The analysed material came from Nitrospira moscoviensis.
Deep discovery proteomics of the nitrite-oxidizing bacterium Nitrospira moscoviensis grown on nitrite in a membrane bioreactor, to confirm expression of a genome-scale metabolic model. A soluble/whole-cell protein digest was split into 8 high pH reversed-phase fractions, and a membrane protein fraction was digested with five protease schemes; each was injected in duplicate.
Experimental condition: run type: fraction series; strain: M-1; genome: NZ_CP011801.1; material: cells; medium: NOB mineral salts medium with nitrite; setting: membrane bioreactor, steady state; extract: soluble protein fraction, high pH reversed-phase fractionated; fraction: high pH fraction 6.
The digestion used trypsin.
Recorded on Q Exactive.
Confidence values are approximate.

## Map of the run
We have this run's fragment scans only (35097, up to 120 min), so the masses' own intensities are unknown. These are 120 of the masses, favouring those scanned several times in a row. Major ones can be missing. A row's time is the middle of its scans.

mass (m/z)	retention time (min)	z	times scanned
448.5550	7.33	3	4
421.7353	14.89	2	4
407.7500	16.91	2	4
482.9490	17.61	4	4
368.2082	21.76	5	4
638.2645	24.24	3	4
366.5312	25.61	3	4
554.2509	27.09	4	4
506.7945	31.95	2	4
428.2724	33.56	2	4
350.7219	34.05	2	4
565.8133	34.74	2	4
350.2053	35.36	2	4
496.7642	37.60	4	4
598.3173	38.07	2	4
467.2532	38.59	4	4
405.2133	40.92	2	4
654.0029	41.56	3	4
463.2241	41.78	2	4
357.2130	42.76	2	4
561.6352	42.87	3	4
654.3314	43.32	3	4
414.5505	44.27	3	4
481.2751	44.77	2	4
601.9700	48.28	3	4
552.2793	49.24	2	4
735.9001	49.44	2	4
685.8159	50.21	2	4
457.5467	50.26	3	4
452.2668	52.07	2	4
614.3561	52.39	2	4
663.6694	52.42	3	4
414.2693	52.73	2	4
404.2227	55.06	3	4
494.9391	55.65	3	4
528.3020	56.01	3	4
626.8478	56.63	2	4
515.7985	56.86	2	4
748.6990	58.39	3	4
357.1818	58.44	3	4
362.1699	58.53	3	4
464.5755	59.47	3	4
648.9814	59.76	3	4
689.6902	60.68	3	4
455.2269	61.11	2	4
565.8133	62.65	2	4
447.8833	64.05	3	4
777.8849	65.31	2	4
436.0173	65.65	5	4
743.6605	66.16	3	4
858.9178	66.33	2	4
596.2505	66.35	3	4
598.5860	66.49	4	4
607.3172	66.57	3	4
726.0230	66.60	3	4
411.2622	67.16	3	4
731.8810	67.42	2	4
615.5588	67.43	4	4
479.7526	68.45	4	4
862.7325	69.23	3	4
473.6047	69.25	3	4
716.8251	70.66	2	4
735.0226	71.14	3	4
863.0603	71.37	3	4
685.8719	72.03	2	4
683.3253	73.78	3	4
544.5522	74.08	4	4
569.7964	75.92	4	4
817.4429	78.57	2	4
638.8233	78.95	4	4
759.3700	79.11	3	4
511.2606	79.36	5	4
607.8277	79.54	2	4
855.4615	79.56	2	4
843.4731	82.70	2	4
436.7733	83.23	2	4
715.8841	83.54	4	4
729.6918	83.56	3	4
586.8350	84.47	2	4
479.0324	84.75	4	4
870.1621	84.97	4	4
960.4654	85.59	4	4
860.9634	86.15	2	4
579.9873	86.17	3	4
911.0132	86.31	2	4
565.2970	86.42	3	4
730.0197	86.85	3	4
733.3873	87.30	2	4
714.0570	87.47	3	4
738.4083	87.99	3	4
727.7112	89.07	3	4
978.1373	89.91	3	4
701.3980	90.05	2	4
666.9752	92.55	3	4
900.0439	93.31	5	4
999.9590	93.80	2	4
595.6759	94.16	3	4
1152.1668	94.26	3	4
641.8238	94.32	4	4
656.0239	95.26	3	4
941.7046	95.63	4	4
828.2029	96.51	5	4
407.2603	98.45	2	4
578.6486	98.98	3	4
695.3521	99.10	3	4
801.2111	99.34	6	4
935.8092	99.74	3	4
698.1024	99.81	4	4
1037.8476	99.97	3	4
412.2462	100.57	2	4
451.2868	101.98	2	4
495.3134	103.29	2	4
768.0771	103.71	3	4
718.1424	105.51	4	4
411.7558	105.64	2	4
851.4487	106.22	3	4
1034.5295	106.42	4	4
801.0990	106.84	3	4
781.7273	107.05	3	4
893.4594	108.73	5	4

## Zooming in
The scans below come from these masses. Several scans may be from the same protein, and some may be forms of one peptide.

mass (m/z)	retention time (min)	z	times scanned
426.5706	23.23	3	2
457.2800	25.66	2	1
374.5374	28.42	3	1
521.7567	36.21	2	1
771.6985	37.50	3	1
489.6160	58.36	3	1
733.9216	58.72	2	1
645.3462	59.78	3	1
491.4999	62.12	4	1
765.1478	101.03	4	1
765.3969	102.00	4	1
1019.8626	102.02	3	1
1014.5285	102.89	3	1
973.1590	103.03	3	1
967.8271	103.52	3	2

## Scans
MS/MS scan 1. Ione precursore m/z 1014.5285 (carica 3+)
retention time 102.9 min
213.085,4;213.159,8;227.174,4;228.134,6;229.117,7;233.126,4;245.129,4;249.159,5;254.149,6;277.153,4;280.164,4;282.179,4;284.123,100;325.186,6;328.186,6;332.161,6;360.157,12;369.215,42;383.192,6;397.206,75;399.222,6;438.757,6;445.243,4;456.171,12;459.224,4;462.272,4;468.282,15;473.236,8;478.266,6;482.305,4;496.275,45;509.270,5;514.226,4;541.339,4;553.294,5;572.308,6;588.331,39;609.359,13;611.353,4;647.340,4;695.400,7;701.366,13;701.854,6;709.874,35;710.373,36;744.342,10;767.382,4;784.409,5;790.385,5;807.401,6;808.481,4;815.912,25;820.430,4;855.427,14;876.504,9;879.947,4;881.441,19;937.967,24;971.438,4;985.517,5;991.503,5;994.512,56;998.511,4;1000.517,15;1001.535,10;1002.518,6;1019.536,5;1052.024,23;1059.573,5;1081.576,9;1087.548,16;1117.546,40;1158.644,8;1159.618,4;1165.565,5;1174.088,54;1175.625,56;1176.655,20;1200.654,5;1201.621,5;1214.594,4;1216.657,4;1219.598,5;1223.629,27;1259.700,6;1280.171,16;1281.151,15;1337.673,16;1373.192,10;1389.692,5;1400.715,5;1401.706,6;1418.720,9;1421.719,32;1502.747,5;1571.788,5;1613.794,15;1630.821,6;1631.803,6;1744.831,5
Fragment ions: 876.504 [y7], 438.757 [y7^2], 588.331 [y10^2], 1418.720 [y12], 709.874 [y12^2], 767.382 [y13^2], 1630.821 [y14], 815.912 [y14^2], 881.441 [y15^2], 937.967 [y16^2], 994.512 [y17^2], 1052.024 [y18^2], 1117.546 [y19^2], 1174.088 [y20^2], 1223.629 [y21^2], 1280.171 [y22^2], 1337.673 [y23^2], 1373.192 [y24^2], 1421.719 [y25^2], 695.400 [b7], 808.481 [b8], 1158.644 [y10-NH3], 1400.715 [y12-H2O], 1401.706 [y12-NH3], 701.366 [y12-NH3^2], 1613.794 [y14-NH3], 807.401 [y14-NH3^2], 1744.831 [y15-NH3], 985.517 [y17-H2O^2], 1165.565 [y20-NH3^2], 1214.594 [y21-H2O^2], 280.164 [b3-NH3], 233.126 [b5-H2O^2], 213.085 [int(PD)], 213.159 [int(LV)], 227.174 [int(IL)], 229.117 [int(DL)], 245.129 [int(IM)], 284.123 [int(PAD)], 328.186 [int(DLV)], 332.161 [int(SIM)], 360.157 [int(IMD)], 397.206 [int(PADL)], 399.222 [int(ADLV)], 456.171 [int(PDQD)], 459.224 [int(VIMD)], 496.275 [int(PADLV)], 609.359 [int(PADLVI)], 710.373 [y12^2+i]
Peptide call: AKPADLVIMDILMPDQDGLESIMTLRR 0.99
From: Signal transduction response regulator, receiver domain (NITMOv2_0172, A0A0K2G7M4)

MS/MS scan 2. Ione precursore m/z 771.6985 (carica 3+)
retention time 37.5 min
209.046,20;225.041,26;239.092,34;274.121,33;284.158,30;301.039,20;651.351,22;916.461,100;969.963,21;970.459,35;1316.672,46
Fragment ions: 916.461 [y9], 1316.672 [y13], 969.963 [y18^2], 274.121 [b2], 970.459 [y18^2+i]
Peptide call: LC[+57.0215]TPC[+57.0215]DHIGSQKPGSAMQVAR 0.60
From: TnsA endonuclease (NITMOv2_0120, A0A0K2G6K3), if the peptide is right

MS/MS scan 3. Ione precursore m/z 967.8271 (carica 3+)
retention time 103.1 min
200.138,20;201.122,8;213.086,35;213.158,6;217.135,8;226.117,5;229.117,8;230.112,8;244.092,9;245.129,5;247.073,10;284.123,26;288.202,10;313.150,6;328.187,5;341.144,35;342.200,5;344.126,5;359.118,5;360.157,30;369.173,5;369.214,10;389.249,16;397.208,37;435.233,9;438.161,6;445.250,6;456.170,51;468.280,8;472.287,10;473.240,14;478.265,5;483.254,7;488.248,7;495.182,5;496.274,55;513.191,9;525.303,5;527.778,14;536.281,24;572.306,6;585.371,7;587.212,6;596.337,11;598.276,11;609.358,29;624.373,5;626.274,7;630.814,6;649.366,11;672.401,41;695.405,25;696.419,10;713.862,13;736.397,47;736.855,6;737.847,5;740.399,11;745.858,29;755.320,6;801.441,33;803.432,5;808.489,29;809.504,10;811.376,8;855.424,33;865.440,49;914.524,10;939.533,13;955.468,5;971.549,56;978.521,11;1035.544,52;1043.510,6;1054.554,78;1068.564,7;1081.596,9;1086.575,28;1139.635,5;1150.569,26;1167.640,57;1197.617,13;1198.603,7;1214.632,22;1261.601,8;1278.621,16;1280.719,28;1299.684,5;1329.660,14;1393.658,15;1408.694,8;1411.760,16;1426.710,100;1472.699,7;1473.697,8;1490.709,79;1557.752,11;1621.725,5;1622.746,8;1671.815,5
Relative to scan 1, this peptide measures about 140.10 Da lighter. The peaks in common include that scan's b7 and b8. Shifted by that mass, divided by the ion's charge: scan 1's y7 to 736.397 (y6 here), y12 to 1278.621 (y11 here), y14 to 1490.709 (y13 here), y14^2 to 745.858 (y13^2 here), y15^2 to 811.376 (y14^2 here).
Fragment ions: 288.202 [y2], 389.249 [y3], 536.281 [y4], 649.366 [y5], 736.397 [y6], 865.440 [y7], 978.521 [y8], 1035.544 [y9], 1150.569 [y10], 1278.621 [y11], 1393.658 [y12], 1490.709 [y13], 745.858 [y13^2], 811.376 [y14^2], 200.138 [b2], 483.254 [b5], 596.337 [b6], 695.405 [b7], 808.489 [b8], 939.533 [b9], 1054.554 [b10], 527.778 [b10^2], 1167.640 [b11], 1280.719 [b12], 1411.760 [b13], 472.287 [y4-CH4SO], 585.371 [y5-CH4SO], 672.401 [y6-CH4SO], 801.441 [y7-CH4SO], 914.524 [y8-CH4SO], 971.549 [y9-CH4SO], 1086.575 [y10-CH4SO], 1214.632 [y11-CH4SO], 1261.601 [y11-NH3], 630.814 [y11-H2O^2], 1329.660 [y12-CH4SO], 1426.710 [y13-CH4SO], 1472.699 [y13-H2O], 713.862 [y13-CH4SO^2], 736.855 [y13-H2O^2], 1557.752 [y14-CH4SO], 1139.635 [a11], 201.122 [int(SI)], 213.086 [int(PD)], 213.158 [int(LV)], 217.135 [int(IM-CO)], 229.117 [int(DL)], 244.092 [int(DQ)], 245.129 [int(IM)], 247.073 [int(MD)], 284.123 [int(PAD)], 328.187 [int(DLV)], 341.144 [int(PDQ)], 342.200 [int(DIL)], 344.126 [int(MPD)], 359.118 [int(DQD)], 360.157 [int(IMD)], 397.208 [int(PADL)], 456.170 [int(PDQD)], 473.240 [int(IMDI)], 496.274 [int(PADLV)], 513.191 [int(PDQDG)], 609.358 [int(PADLVI)], 626.274 [int(PDQDGL)], 1473.697 [y13-H2O+i]
Peptide call: AKPADLVIMDILMPDQDGLESIM[+15.9949]TLR 0.99
From: Signal transduction response regulator, receiver domain (NITMOv2_0172, A0A0K2G7M4)

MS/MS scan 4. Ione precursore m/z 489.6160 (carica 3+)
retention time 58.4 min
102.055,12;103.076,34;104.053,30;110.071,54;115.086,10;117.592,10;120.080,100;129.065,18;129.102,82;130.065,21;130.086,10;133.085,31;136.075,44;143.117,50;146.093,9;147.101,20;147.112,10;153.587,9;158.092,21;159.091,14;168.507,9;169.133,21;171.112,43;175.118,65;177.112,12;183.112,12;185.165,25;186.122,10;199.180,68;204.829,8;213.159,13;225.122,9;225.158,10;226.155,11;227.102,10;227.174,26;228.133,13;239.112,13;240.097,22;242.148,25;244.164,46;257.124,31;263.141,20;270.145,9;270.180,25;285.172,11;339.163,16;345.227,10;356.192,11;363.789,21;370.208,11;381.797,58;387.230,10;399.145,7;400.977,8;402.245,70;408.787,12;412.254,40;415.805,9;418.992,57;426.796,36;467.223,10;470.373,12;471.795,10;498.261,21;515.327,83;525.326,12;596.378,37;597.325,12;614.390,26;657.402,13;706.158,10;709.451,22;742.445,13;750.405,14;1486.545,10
Fragment ions: 175.118 [y1], 345.227 [y3], 402.245 [y4], 515.327 [y5], 614.390 [y6], 742.445 [y7], 242.148 [b2], 370.208 [b3], 498.261 [b4], 597.325 [b5], 158.092 [y1-NH3], 225.122 [b2-NH3]
Peptide call: LQQQVQQVIGGLR 0.99
From: Uncharacterized protein (NITMOv2_1149, A0A0K2G9G4)

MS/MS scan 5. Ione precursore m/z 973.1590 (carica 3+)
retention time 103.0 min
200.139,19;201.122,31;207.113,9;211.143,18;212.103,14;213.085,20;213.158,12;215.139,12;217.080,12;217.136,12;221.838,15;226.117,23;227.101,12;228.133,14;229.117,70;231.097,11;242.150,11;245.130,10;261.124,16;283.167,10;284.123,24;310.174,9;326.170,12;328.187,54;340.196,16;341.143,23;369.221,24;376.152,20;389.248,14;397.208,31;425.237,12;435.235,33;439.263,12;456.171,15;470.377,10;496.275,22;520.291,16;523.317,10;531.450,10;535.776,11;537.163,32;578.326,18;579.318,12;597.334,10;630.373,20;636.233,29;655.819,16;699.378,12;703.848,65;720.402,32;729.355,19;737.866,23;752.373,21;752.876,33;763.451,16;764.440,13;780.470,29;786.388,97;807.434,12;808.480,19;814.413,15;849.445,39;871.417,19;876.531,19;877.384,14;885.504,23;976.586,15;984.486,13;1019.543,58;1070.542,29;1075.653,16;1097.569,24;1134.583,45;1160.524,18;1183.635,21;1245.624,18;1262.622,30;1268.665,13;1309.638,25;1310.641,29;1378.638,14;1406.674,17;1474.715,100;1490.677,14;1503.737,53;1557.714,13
Compared with scan 3, this peptide measures about 16.00 Da heavier. Shared peaks include that scan's b2, b8 and y3. Shifted by that mass, divided by the ion's charge: scan 3's b10 to 1070.542, b10^2 to 535.776, b11 to 1183.635.
Fragment ions: 389.248 [y3], 520.291 [y4], 720.402 [y6], 849.445 [y7], 1019.543 [y9], 1134.583 [y10], 1262.622 [y11], 1474.715 [y13], 737.866 [y13^2], 200.139 [b2], 808.480 [b8], 1070.542 [b10], 535.776 [b10^2], 1183.635 [b11], 1245.624 [y11-NH3], 729.355 [y13-NH3^2], 578.326 [b6-H2O], 579.318 [b6-NH3], 284.123 [int(PAD)], 328.187 [int(DLV)], 341.143 [int(PDQ)], 376.152 [int(IM[+15.9949]D)], 397.208 [int(PADL)], 456.171 [int(PDQD)], 496.275 [int(PADLV)]
Peptide call: AKPADLVIM[+15.9949]DILM[+15.9949]PDQDGLESIMTLR 0.90
From: Signal transduction response regulator, receiver domain (NITMOv2_0172, A0A0K2G7M4)

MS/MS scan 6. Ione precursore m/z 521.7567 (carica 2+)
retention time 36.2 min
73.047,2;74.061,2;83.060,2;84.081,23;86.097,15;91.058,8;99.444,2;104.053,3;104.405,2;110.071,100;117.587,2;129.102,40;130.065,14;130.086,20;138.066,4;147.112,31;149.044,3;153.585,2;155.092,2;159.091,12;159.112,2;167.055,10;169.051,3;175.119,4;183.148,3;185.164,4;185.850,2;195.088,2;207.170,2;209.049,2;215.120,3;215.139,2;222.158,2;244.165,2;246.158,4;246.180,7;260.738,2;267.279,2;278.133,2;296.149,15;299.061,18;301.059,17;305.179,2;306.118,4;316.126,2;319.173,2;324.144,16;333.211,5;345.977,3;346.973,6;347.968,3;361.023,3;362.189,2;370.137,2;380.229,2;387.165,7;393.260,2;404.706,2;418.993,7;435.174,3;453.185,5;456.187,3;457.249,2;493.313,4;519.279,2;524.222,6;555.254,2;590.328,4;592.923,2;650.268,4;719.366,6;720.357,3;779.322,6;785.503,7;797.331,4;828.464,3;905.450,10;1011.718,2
Fragment ions: 147.112 [y1], 246.180 [y2], 333.211 [y3], 590.328 [y5], 719.366 [y6], 905.450 [y7], 324.144 [b2], 453.185 [b3], 524.222 [b4], 797.331 [b6], 129.102 [y1-H2O], 130.086 [y1-NH3], 435.174 [b3-H2O], 779.322 [b6-H2O], 296.149 [a2], 316.126 [int(WE)], 387.165 [int(WEA)], 84.081 [imm(K-NH3)], 110.071 [imm(H)], 159.091 [imm(W)]
Peptide call: HWEAWSVK 0.99
From: TnsA endonuclease (NITMOv2_0120, A0A0K2G6K3)

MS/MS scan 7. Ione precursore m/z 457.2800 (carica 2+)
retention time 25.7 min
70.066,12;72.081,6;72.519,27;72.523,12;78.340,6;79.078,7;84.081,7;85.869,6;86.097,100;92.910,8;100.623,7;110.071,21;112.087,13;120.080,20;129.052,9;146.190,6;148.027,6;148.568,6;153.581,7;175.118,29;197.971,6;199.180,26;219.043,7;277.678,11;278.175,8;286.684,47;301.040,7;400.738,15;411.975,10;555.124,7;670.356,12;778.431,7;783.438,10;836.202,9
Fragment ions: no ion series assigned
Peptide call: no reliable match

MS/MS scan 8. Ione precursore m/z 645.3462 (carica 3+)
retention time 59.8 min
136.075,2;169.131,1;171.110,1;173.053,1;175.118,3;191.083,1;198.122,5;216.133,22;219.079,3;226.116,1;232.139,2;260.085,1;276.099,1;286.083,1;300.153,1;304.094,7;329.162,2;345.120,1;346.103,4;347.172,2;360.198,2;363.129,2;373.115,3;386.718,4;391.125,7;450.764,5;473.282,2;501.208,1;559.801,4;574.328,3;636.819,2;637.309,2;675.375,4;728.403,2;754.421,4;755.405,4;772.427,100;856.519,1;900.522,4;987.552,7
Fragment ions: no ion series assigned
Peptide call: unidentified

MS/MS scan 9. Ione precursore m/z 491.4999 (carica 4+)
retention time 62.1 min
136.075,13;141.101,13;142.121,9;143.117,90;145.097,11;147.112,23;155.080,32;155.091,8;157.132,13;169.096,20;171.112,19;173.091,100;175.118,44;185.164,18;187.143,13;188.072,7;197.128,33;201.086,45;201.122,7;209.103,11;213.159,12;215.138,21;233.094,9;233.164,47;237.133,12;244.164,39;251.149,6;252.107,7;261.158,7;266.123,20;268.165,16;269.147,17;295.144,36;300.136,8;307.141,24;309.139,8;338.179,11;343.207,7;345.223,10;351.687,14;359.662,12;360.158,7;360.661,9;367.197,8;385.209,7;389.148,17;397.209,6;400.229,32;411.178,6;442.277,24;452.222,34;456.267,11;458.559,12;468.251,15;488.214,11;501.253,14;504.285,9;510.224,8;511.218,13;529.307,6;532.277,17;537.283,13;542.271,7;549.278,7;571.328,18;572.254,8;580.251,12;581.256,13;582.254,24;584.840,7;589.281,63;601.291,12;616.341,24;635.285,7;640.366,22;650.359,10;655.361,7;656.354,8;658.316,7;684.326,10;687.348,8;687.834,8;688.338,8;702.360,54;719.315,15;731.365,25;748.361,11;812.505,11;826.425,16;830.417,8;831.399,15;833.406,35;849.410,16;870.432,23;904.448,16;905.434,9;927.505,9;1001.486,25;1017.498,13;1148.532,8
Fragment ions: 175.118 [y1], 338.179 [y2], 452.222 [y3], 589.281 [y4], 295.144 [y4^2], 702.360 [y5], 351.687 [y5^2], 833.406 [y6], 904.448 [y7], 1001.486 [y8], 501.253 [y8^2], 261.158 [b2], 748.361 [b6], 572.254 [y4-NH3], 233.164 [a2], 300.136 [int(PAM)], 136.075 [imm(Y)]
Peptide call: LFTDRDLTPAMLHNYR 0.98
From: TnsA endonuclease (NITMOv2_0120, A0A0K2G6K3)

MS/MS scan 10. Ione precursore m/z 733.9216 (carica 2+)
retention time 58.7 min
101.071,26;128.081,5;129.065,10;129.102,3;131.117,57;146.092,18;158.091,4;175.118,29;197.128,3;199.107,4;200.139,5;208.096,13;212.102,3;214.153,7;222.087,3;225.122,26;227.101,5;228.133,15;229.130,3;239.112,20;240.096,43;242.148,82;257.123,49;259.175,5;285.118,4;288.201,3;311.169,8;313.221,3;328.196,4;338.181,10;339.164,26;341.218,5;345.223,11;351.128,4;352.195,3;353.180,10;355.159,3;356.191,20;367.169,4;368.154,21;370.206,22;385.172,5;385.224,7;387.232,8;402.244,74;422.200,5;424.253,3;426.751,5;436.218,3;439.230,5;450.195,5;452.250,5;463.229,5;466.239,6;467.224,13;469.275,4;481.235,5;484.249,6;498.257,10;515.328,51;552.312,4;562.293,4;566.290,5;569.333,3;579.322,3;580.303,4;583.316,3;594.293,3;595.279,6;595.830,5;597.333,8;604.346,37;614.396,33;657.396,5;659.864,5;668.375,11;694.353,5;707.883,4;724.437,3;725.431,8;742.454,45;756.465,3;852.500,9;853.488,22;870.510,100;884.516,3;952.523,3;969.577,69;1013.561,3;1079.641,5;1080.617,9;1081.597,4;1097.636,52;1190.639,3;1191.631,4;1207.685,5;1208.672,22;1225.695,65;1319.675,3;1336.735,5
Same neutral mass as scan 4, in a different charge state and at about the same time. Recurring here: that scan's b3, b5, y1, y3, y4, y5, y6 and y7.
Fragment ions: 175.118 [y1], 288.201 [y2], 345.223 [y3], 402.244 [y4], 515.328 [y5], 614.396 [y6], 742.454 [y7], 870.510 [y8], 969.577 [y9], 1097.636 [y10], 1225.695 [y11], 242.148 [b2], 370.206 [b3], 597.333 [b5], 952.523 [b8], 158.091 [y1-NH3], 328.196 [y3-NH3], 725.431 [y7-NH3], 853.488 [y8-NH3], 1080.617 [y10-NH3], 1208.672 [y11-NH3], 1336.735 [y12-NH3], 225.122 [b2-NH3], 352.195 [b3-H2O], 353.180 [b3-NH3], 481.235 [b4-NH3], 579.322 [b5-H2O], 580.303 [b5-NH3], 214.153 [a2], 569.333 [a5], 200.139 [int(QV-CO)], 228.133 [int(QV)], 229.130 [int(QQ-CO)], 257.123 [int(QQ)], 341.218 [int(QVI)], 356.191 [int(QQV)], 469.275 [int(QQVI)], 484.249 [int(QQQV)], 101.071 [imm(Q)]
Peptide call: LQQQVQQVIGGLR 0.99
From: Uncharacterized protein (NITMOv2_1149, A0A0K2G9G4)

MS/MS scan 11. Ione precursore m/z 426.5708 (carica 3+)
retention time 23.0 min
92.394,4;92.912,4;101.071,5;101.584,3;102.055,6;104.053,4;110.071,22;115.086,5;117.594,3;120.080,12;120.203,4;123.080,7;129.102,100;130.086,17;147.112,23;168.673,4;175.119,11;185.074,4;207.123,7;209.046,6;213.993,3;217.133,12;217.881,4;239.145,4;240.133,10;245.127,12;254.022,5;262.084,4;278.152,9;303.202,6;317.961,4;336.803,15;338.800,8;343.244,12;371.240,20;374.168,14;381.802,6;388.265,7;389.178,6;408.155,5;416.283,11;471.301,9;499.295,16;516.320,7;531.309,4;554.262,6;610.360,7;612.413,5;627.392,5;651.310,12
Fragment ions: 147.112 [y1], 278.152 [y2], 554.262 [y4], 651.310 [y5], 371.240 [b3], 499.295 [b4], 627.392 [b5], 129.102 [y1-H2O], 130.086 [y1-NH3], 389.178 [y3-H2O], 610.360 [b5-NH3], 343.244 [a3], 471.301 [a4], 374.168 [int(PFE)], 408.155 [int(FEM)], 101.071 [imm(Q)], 102.055 [imm(E)], 104.053 [imm(M)], 120.080 [imm(F)]
Peptide call: RTLQKPFEMK 0.99
From: Signal transduction response regulator, receiver domain (NITMOv2_0172, A0A0K2G7M4)

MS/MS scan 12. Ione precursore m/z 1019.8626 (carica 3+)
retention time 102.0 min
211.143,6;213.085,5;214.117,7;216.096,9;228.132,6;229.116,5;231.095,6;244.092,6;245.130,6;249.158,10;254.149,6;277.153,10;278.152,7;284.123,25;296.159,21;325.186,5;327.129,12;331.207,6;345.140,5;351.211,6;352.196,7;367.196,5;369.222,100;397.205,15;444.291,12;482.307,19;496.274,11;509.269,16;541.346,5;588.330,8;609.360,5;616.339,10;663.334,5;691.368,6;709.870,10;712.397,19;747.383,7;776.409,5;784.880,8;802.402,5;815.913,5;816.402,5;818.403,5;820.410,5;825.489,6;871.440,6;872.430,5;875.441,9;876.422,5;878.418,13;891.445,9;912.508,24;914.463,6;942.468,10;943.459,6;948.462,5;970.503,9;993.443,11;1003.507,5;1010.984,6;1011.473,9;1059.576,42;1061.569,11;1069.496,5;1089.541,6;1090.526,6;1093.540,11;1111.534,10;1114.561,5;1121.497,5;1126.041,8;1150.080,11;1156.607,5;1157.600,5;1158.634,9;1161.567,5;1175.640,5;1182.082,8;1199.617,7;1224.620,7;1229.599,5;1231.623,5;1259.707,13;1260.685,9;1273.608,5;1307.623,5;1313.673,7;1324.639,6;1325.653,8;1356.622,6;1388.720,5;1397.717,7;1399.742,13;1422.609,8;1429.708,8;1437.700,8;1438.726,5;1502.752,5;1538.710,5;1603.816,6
Compared with scan 1, this peptide measures about 16.00 Da heavier. Recurring here: that scan's y10^2, y12^2 and y14^2. Shifted by that mass, divided by the ion's charge: scan 1's y20^2 to 1182.082, y21^2 to 1231.623, y25^2 to 1429.708.
Fragment ions: 1175.640 [y10], 588.330 [y10^2], 709.870 [y12^2], 815.913 [y14^2], 1182.082 [y20^2], 1231.623 [y21^2], 1429.708 [y25^2], 820.410 [b15^2], 1307.623 [b24^2], 1158.634 [y10-NH3], 872.430 [y15-H2O^2], 1150.080 [y20-CH4SO^2], 1199.617 [y21-CH4SO^2], 1397.717 [y25-CH4SO^2], 875.441 [b16-H2O^2], 1126.041 [b21-H2O^2]
Peptide call: AKPADLVIM[+15.9949]DILMPDQDGLESIMTLRR 0.55; AKPADLVIMDILM[+15.9949]PDQDGLESIMTLRR 0.35
Positional isomers that this scan does not fully resolve.
From: Signal transduction response regulator, receiver domain (NITMOv2_0172, A0A0K2G7M4)

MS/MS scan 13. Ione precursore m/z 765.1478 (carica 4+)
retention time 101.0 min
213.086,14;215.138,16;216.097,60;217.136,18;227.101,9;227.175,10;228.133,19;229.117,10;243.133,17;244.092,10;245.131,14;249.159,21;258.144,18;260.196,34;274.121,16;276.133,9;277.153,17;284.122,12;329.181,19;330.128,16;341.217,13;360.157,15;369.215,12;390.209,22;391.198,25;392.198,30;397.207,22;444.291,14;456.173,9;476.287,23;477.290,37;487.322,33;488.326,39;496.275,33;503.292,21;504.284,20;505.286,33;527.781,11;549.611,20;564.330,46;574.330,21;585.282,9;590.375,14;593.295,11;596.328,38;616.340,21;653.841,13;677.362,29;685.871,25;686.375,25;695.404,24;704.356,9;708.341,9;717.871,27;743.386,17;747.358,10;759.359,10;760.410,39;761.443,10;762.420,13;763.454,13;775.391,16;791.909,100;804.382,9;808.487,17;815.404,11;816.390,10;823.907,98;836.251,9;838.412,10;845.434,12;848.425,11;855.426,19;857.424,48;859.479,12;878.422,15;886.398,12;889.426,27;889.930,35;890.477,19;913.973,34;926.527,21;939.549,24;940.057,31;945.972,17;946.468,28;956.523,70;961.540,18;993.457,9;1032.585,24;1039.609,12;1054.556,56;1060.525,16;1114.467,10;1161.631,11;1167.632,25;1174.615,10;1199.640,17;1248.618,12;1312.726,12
Against scan 1, this peptide measures about 16.00 Da heavier. Recurring here: scan 1's b7 and b8. Moved by the same mass, divided by the ion's charge: scan 1's y10^2 to 596.328, y12^2 to 717.871, y13^2 to 775.391, y14^2 to 823.907, y15^2 to 889.426.
Fragment ions: 596.328 [y10^2], 653.841 [y11^2], 717.871 [y12^2], 775.391 [y13^2], 823.907 [y14^2], 549.611 [y14^3], 889.426 [y15^2], 593.295 [y15^3], 945.972 [y16^2], 695.404 [b7], 808.487 [b8], 939.549 [b9], 1054.556 [b10], 527.781 [b10^2], 1167.632 [b11], 1174.615 [y10-NH3], 564.330 [y10-CH4SO^2], 685.871 [y12-CH4SO^2], 743.386 [y13-CH4SO^2], 791.909 [y14-CH4SO^2], 815.404 [y14-NH3^2], 913.973 [y16-CH4SO^2], 1248.618 [b23-NH3^2], 284.122 [int(PAD)], 360.157 [int(IMD)], 397.207 [int(PADL)], 456.173 [int(PDQD)], 496.275 [int(PADLV)], 686.375 [y12-CH4SO^2+i], 889.930 [y15^2+i], 946.468 [y16^2+i]
Peptide call: AKPADLVIMDILMPDQDGLESIM[+15.9949]TLRR 0.90
From: Signal transduction response regulator, receiver domain (NITMOv2_0172, A0A0K2G7M4)

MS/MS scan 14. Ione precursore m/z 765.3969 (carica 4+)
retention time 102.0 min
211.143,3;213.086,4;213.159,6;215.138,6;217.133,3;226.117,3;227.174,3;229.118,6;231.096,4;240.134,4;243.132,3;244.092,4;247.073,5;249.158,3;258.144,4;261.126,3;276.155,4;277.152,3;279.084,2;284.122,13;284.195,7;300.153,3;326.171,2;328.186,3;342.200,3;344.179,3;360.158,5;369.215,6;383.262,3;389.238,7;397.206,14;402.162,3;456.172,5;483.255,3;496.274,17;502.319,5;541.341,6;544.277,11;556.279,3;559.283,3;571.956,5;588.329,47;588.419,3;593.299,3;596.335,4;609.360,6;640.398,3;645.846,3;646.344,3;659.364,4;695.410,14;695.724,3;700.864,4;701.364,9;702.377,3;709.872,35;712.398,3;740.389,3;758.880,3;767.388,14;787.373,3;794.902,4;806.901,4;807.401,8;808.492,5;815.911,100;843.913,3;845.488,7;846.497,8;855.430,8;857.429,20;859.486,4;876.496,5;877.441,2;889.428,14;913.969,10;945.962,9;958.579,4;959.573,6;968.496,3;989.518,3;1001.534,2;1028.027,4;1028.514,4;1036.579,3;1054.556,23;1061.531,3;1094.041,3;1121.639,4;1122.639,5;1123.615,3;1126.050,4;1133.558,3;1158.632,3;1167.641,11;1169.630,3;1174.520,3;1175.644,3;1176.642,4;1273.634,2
Fragment ions: 876.496 [y7], 1175.644 [y10], 588.329 [y10^2], 645.846 [y11^2], 709.872 [y12^2], 767.388 [y13^2], 815.911 [y14^2], 544.277 [y14^3], 889.428 [y15^2], 593.299 [y15^3], 945.962 [y16^2], 483.255 [b5], 596.335 [b6], 695.410 [b7], 808.492 [b8], 1054.556 [b10], 1167.641 [b11], 659.364 [y5-NH3], 859.486 [y7-NH3], 1158.632 [y10-NH3], 1273.634 [y11-NH3], 700.864 [y12-H2O^2], 701.364 [y12-NH3^2], 758.880 [y13-NH3^2], 806.901 [y14-H2O^2], 807.401 [y14-NH3^2], 857.429 [y15-CH4SO^2], 913.969 [y16-CH4SO^2], 1126.050 [b21-H2O^2], 213.086 [int(PD)], 213.159 [int(LV)], 215.138 [int(TL)], 227.174 [int(IL)], 229.118 [int(DL)], 243.132 [int(LE)], 244.092 [int(DQ)], 247.073 [int(MD)], 261.126 [int(LM[+15.9949])], 284.122 [int(PAD)], 300.153 [int(ADL)], 328.186 [int(DLV)], 342.200 [int(DIL)], 360.158 [int(IMD)], 397.206 [int(PADL)], 456.172 [int(PDQD)], 496.274 [int(PADLV)], 609.360 [int(PADLVI)], 646.344 [y11^2+i], 1176.642 [y10+i]
Peptide call: AKPADLVIMDILM[+15.9949]PDQDGLESIMTLRR picked at isotope +1 0.99
From: Signal transduction response regulator, receiver domain (NITMOv2_0172, A0A0K2G7M4)

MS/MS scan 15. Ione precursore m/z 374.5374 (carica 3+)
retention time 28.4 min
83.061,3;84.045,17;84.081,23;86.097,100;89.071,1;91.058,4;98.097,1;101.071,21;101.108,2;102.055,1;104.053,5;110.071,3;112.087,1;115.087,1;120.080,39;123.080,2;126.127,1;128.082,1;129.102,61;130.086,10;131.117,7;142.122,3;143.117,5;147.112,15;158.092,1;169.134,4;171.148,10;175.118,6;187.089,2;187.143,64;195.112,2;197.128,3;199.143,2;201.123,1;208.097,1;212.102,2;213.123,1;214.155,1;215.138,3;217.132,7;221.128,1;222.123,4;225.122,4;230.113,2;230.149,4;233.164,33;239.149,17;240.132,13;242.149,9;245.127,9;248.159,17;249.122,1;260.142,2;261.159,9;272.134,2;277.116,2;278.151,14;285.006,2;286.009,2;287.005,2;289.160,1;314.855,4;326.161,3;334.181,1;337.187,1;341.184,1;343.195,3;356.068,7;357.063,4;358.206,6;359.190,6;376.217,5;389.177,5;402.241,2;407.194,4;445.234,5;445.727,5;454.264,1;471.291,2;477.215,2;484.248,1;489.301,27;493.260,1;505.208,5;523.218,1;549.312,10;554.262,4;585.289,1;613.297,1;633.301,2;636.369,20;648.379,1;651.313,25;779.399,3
Against scan 11, the neutral mass is about 156.10 Da lighter. The peaks in common include that scan's y1, y2, y4 and y5. Shifted by that mass: scan 11's b3 to 215.138 (b2 here), b4 to 343.195 (b3 here), b5 to 471.291 (b4 here).
Fragment ions: 147.112 [y1], 278.151 [y2], 407.194 [y3], 554.262 [y4], 651.313 [y5], 326.161 [y5^2], 215.138 [b2], 343.195 [b3], 471.291 [b4], 358.206 [b6^2], 129.102 [y1-H2O], 130.086 [y1-NH3], 260.142 [y2-H2O], 633.301 [y5-H2O], 445.234 [y7-H2O^2], 445.727 [y7-NH3^2], 197.128 [b2-H2O], 454.264 [b4-NH3], 187.143 [a2], 214.155 [int(LQ-CO)], 217.132 [int(PF-CO)], 242.149 [int(LQ)], 245.127 [int(PF)], 249.122 [int(FE-CO)], 277.116 [int(FE)], 505.208 [int(PFEM)], 84.045 [imm(E-H2O)], 84.081 [imm(K-NH3)], 86.097 [imm(L/I)], 101.071 [imm(Q)], 101.108 [imm(K)], 102.055 [imm(E)], 104.053 [imm(M)], 120.080 [imm(F)]
Peptide call: TLQKPFEMK 0.99
From: Signal transduction response regulator, receiver domain (NITMOv2_0172, A0A0K2G7M4)

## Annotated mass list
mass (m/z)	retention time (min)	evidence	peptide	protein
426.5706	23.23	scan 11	RTLQKPFEMK	Signal transduction response regulator, receiver domain (A0A0K2G7M4)
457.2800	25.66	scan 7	unlabelled	-
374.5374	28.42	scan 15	TLQKPFEMK	Signal transduction response regulator, receiver domain (A0A0K2G7M4)
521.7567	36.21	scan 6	HWEAWSVK	TnsA endonuclease (A0A0K2G6K3)
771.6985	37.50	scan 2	LC[+57.0215]TPC[+57.0215]DHIGSQKPGSAMQVAR (uncertain)	TnsA endonuclease (A0A0K2G6K3), if the peptide is right
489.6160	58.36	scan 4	LQQQVQQVIGGLR	Uncharacterized protein (A0A0K2G9G4)
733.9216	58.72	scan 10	LQQQVQQVIGGLR	Uncharacterized protein (A0A0K2G9G4)
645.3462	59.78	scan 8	unlabelled	-
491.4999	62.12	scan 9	LFTDRDLTPAMLHNYR	TnsA endonuclease (A0A0K2G6K3)
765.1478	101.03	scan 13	AKPADLVIMDILMPDQDGLESIM[+15.9949]TLRR	Signal transduction response regulator, receiver domain (A0A0K2G7M4)
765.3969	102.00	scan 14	AKPADLVIMDILM[+15.9949]PDQDGLESIMTLRR picked at isotope +1	Signal transduction response regulator, receiver domain (A0A0K2G7M4)
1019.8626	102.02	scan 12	AKPADLVIM[+15.9949]DILMPDQDGLESIMTLRR (site uncertain)	Signal transduction response regulator, receiver domain (A0A0K2G7M4)
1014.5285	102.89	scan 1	AKPADLVIMDILMPDQDGLESIMTLRR	Signal transduction response regulator, receiver domain (A0A0K2G7M4)
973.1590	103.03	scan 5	AKPADLVIM[+15.9949]DILM[+15.9949]PDQDGLESIMTLR	Signal transduction response regulator, receiver domain (A0A0K2G7M4)
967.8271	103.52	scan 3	AKPADLVIMDILMPDQDGLESIM[+15.9949]TLR	Signal transduction response regulator, receiver domain (A0A0K2G7M4)

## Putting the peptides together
- Scans 1, 3, 5, 11, 12, 13, 14 and 15: 4 peptides of Signal transduction response regulator, receiver domain (NITMOv2_0172, A0A0K2G7M4). These scans cover residues 43-69 and 102-111 of its 123 residues.
- Scans 6 and 9: 2 peptides of TnsA endonuclease (NITMOv2_0120, A0A0K2G6K3). These scans cover residues 129-136 and 165-180 of its 266 residues. Scan 2 may belong here too.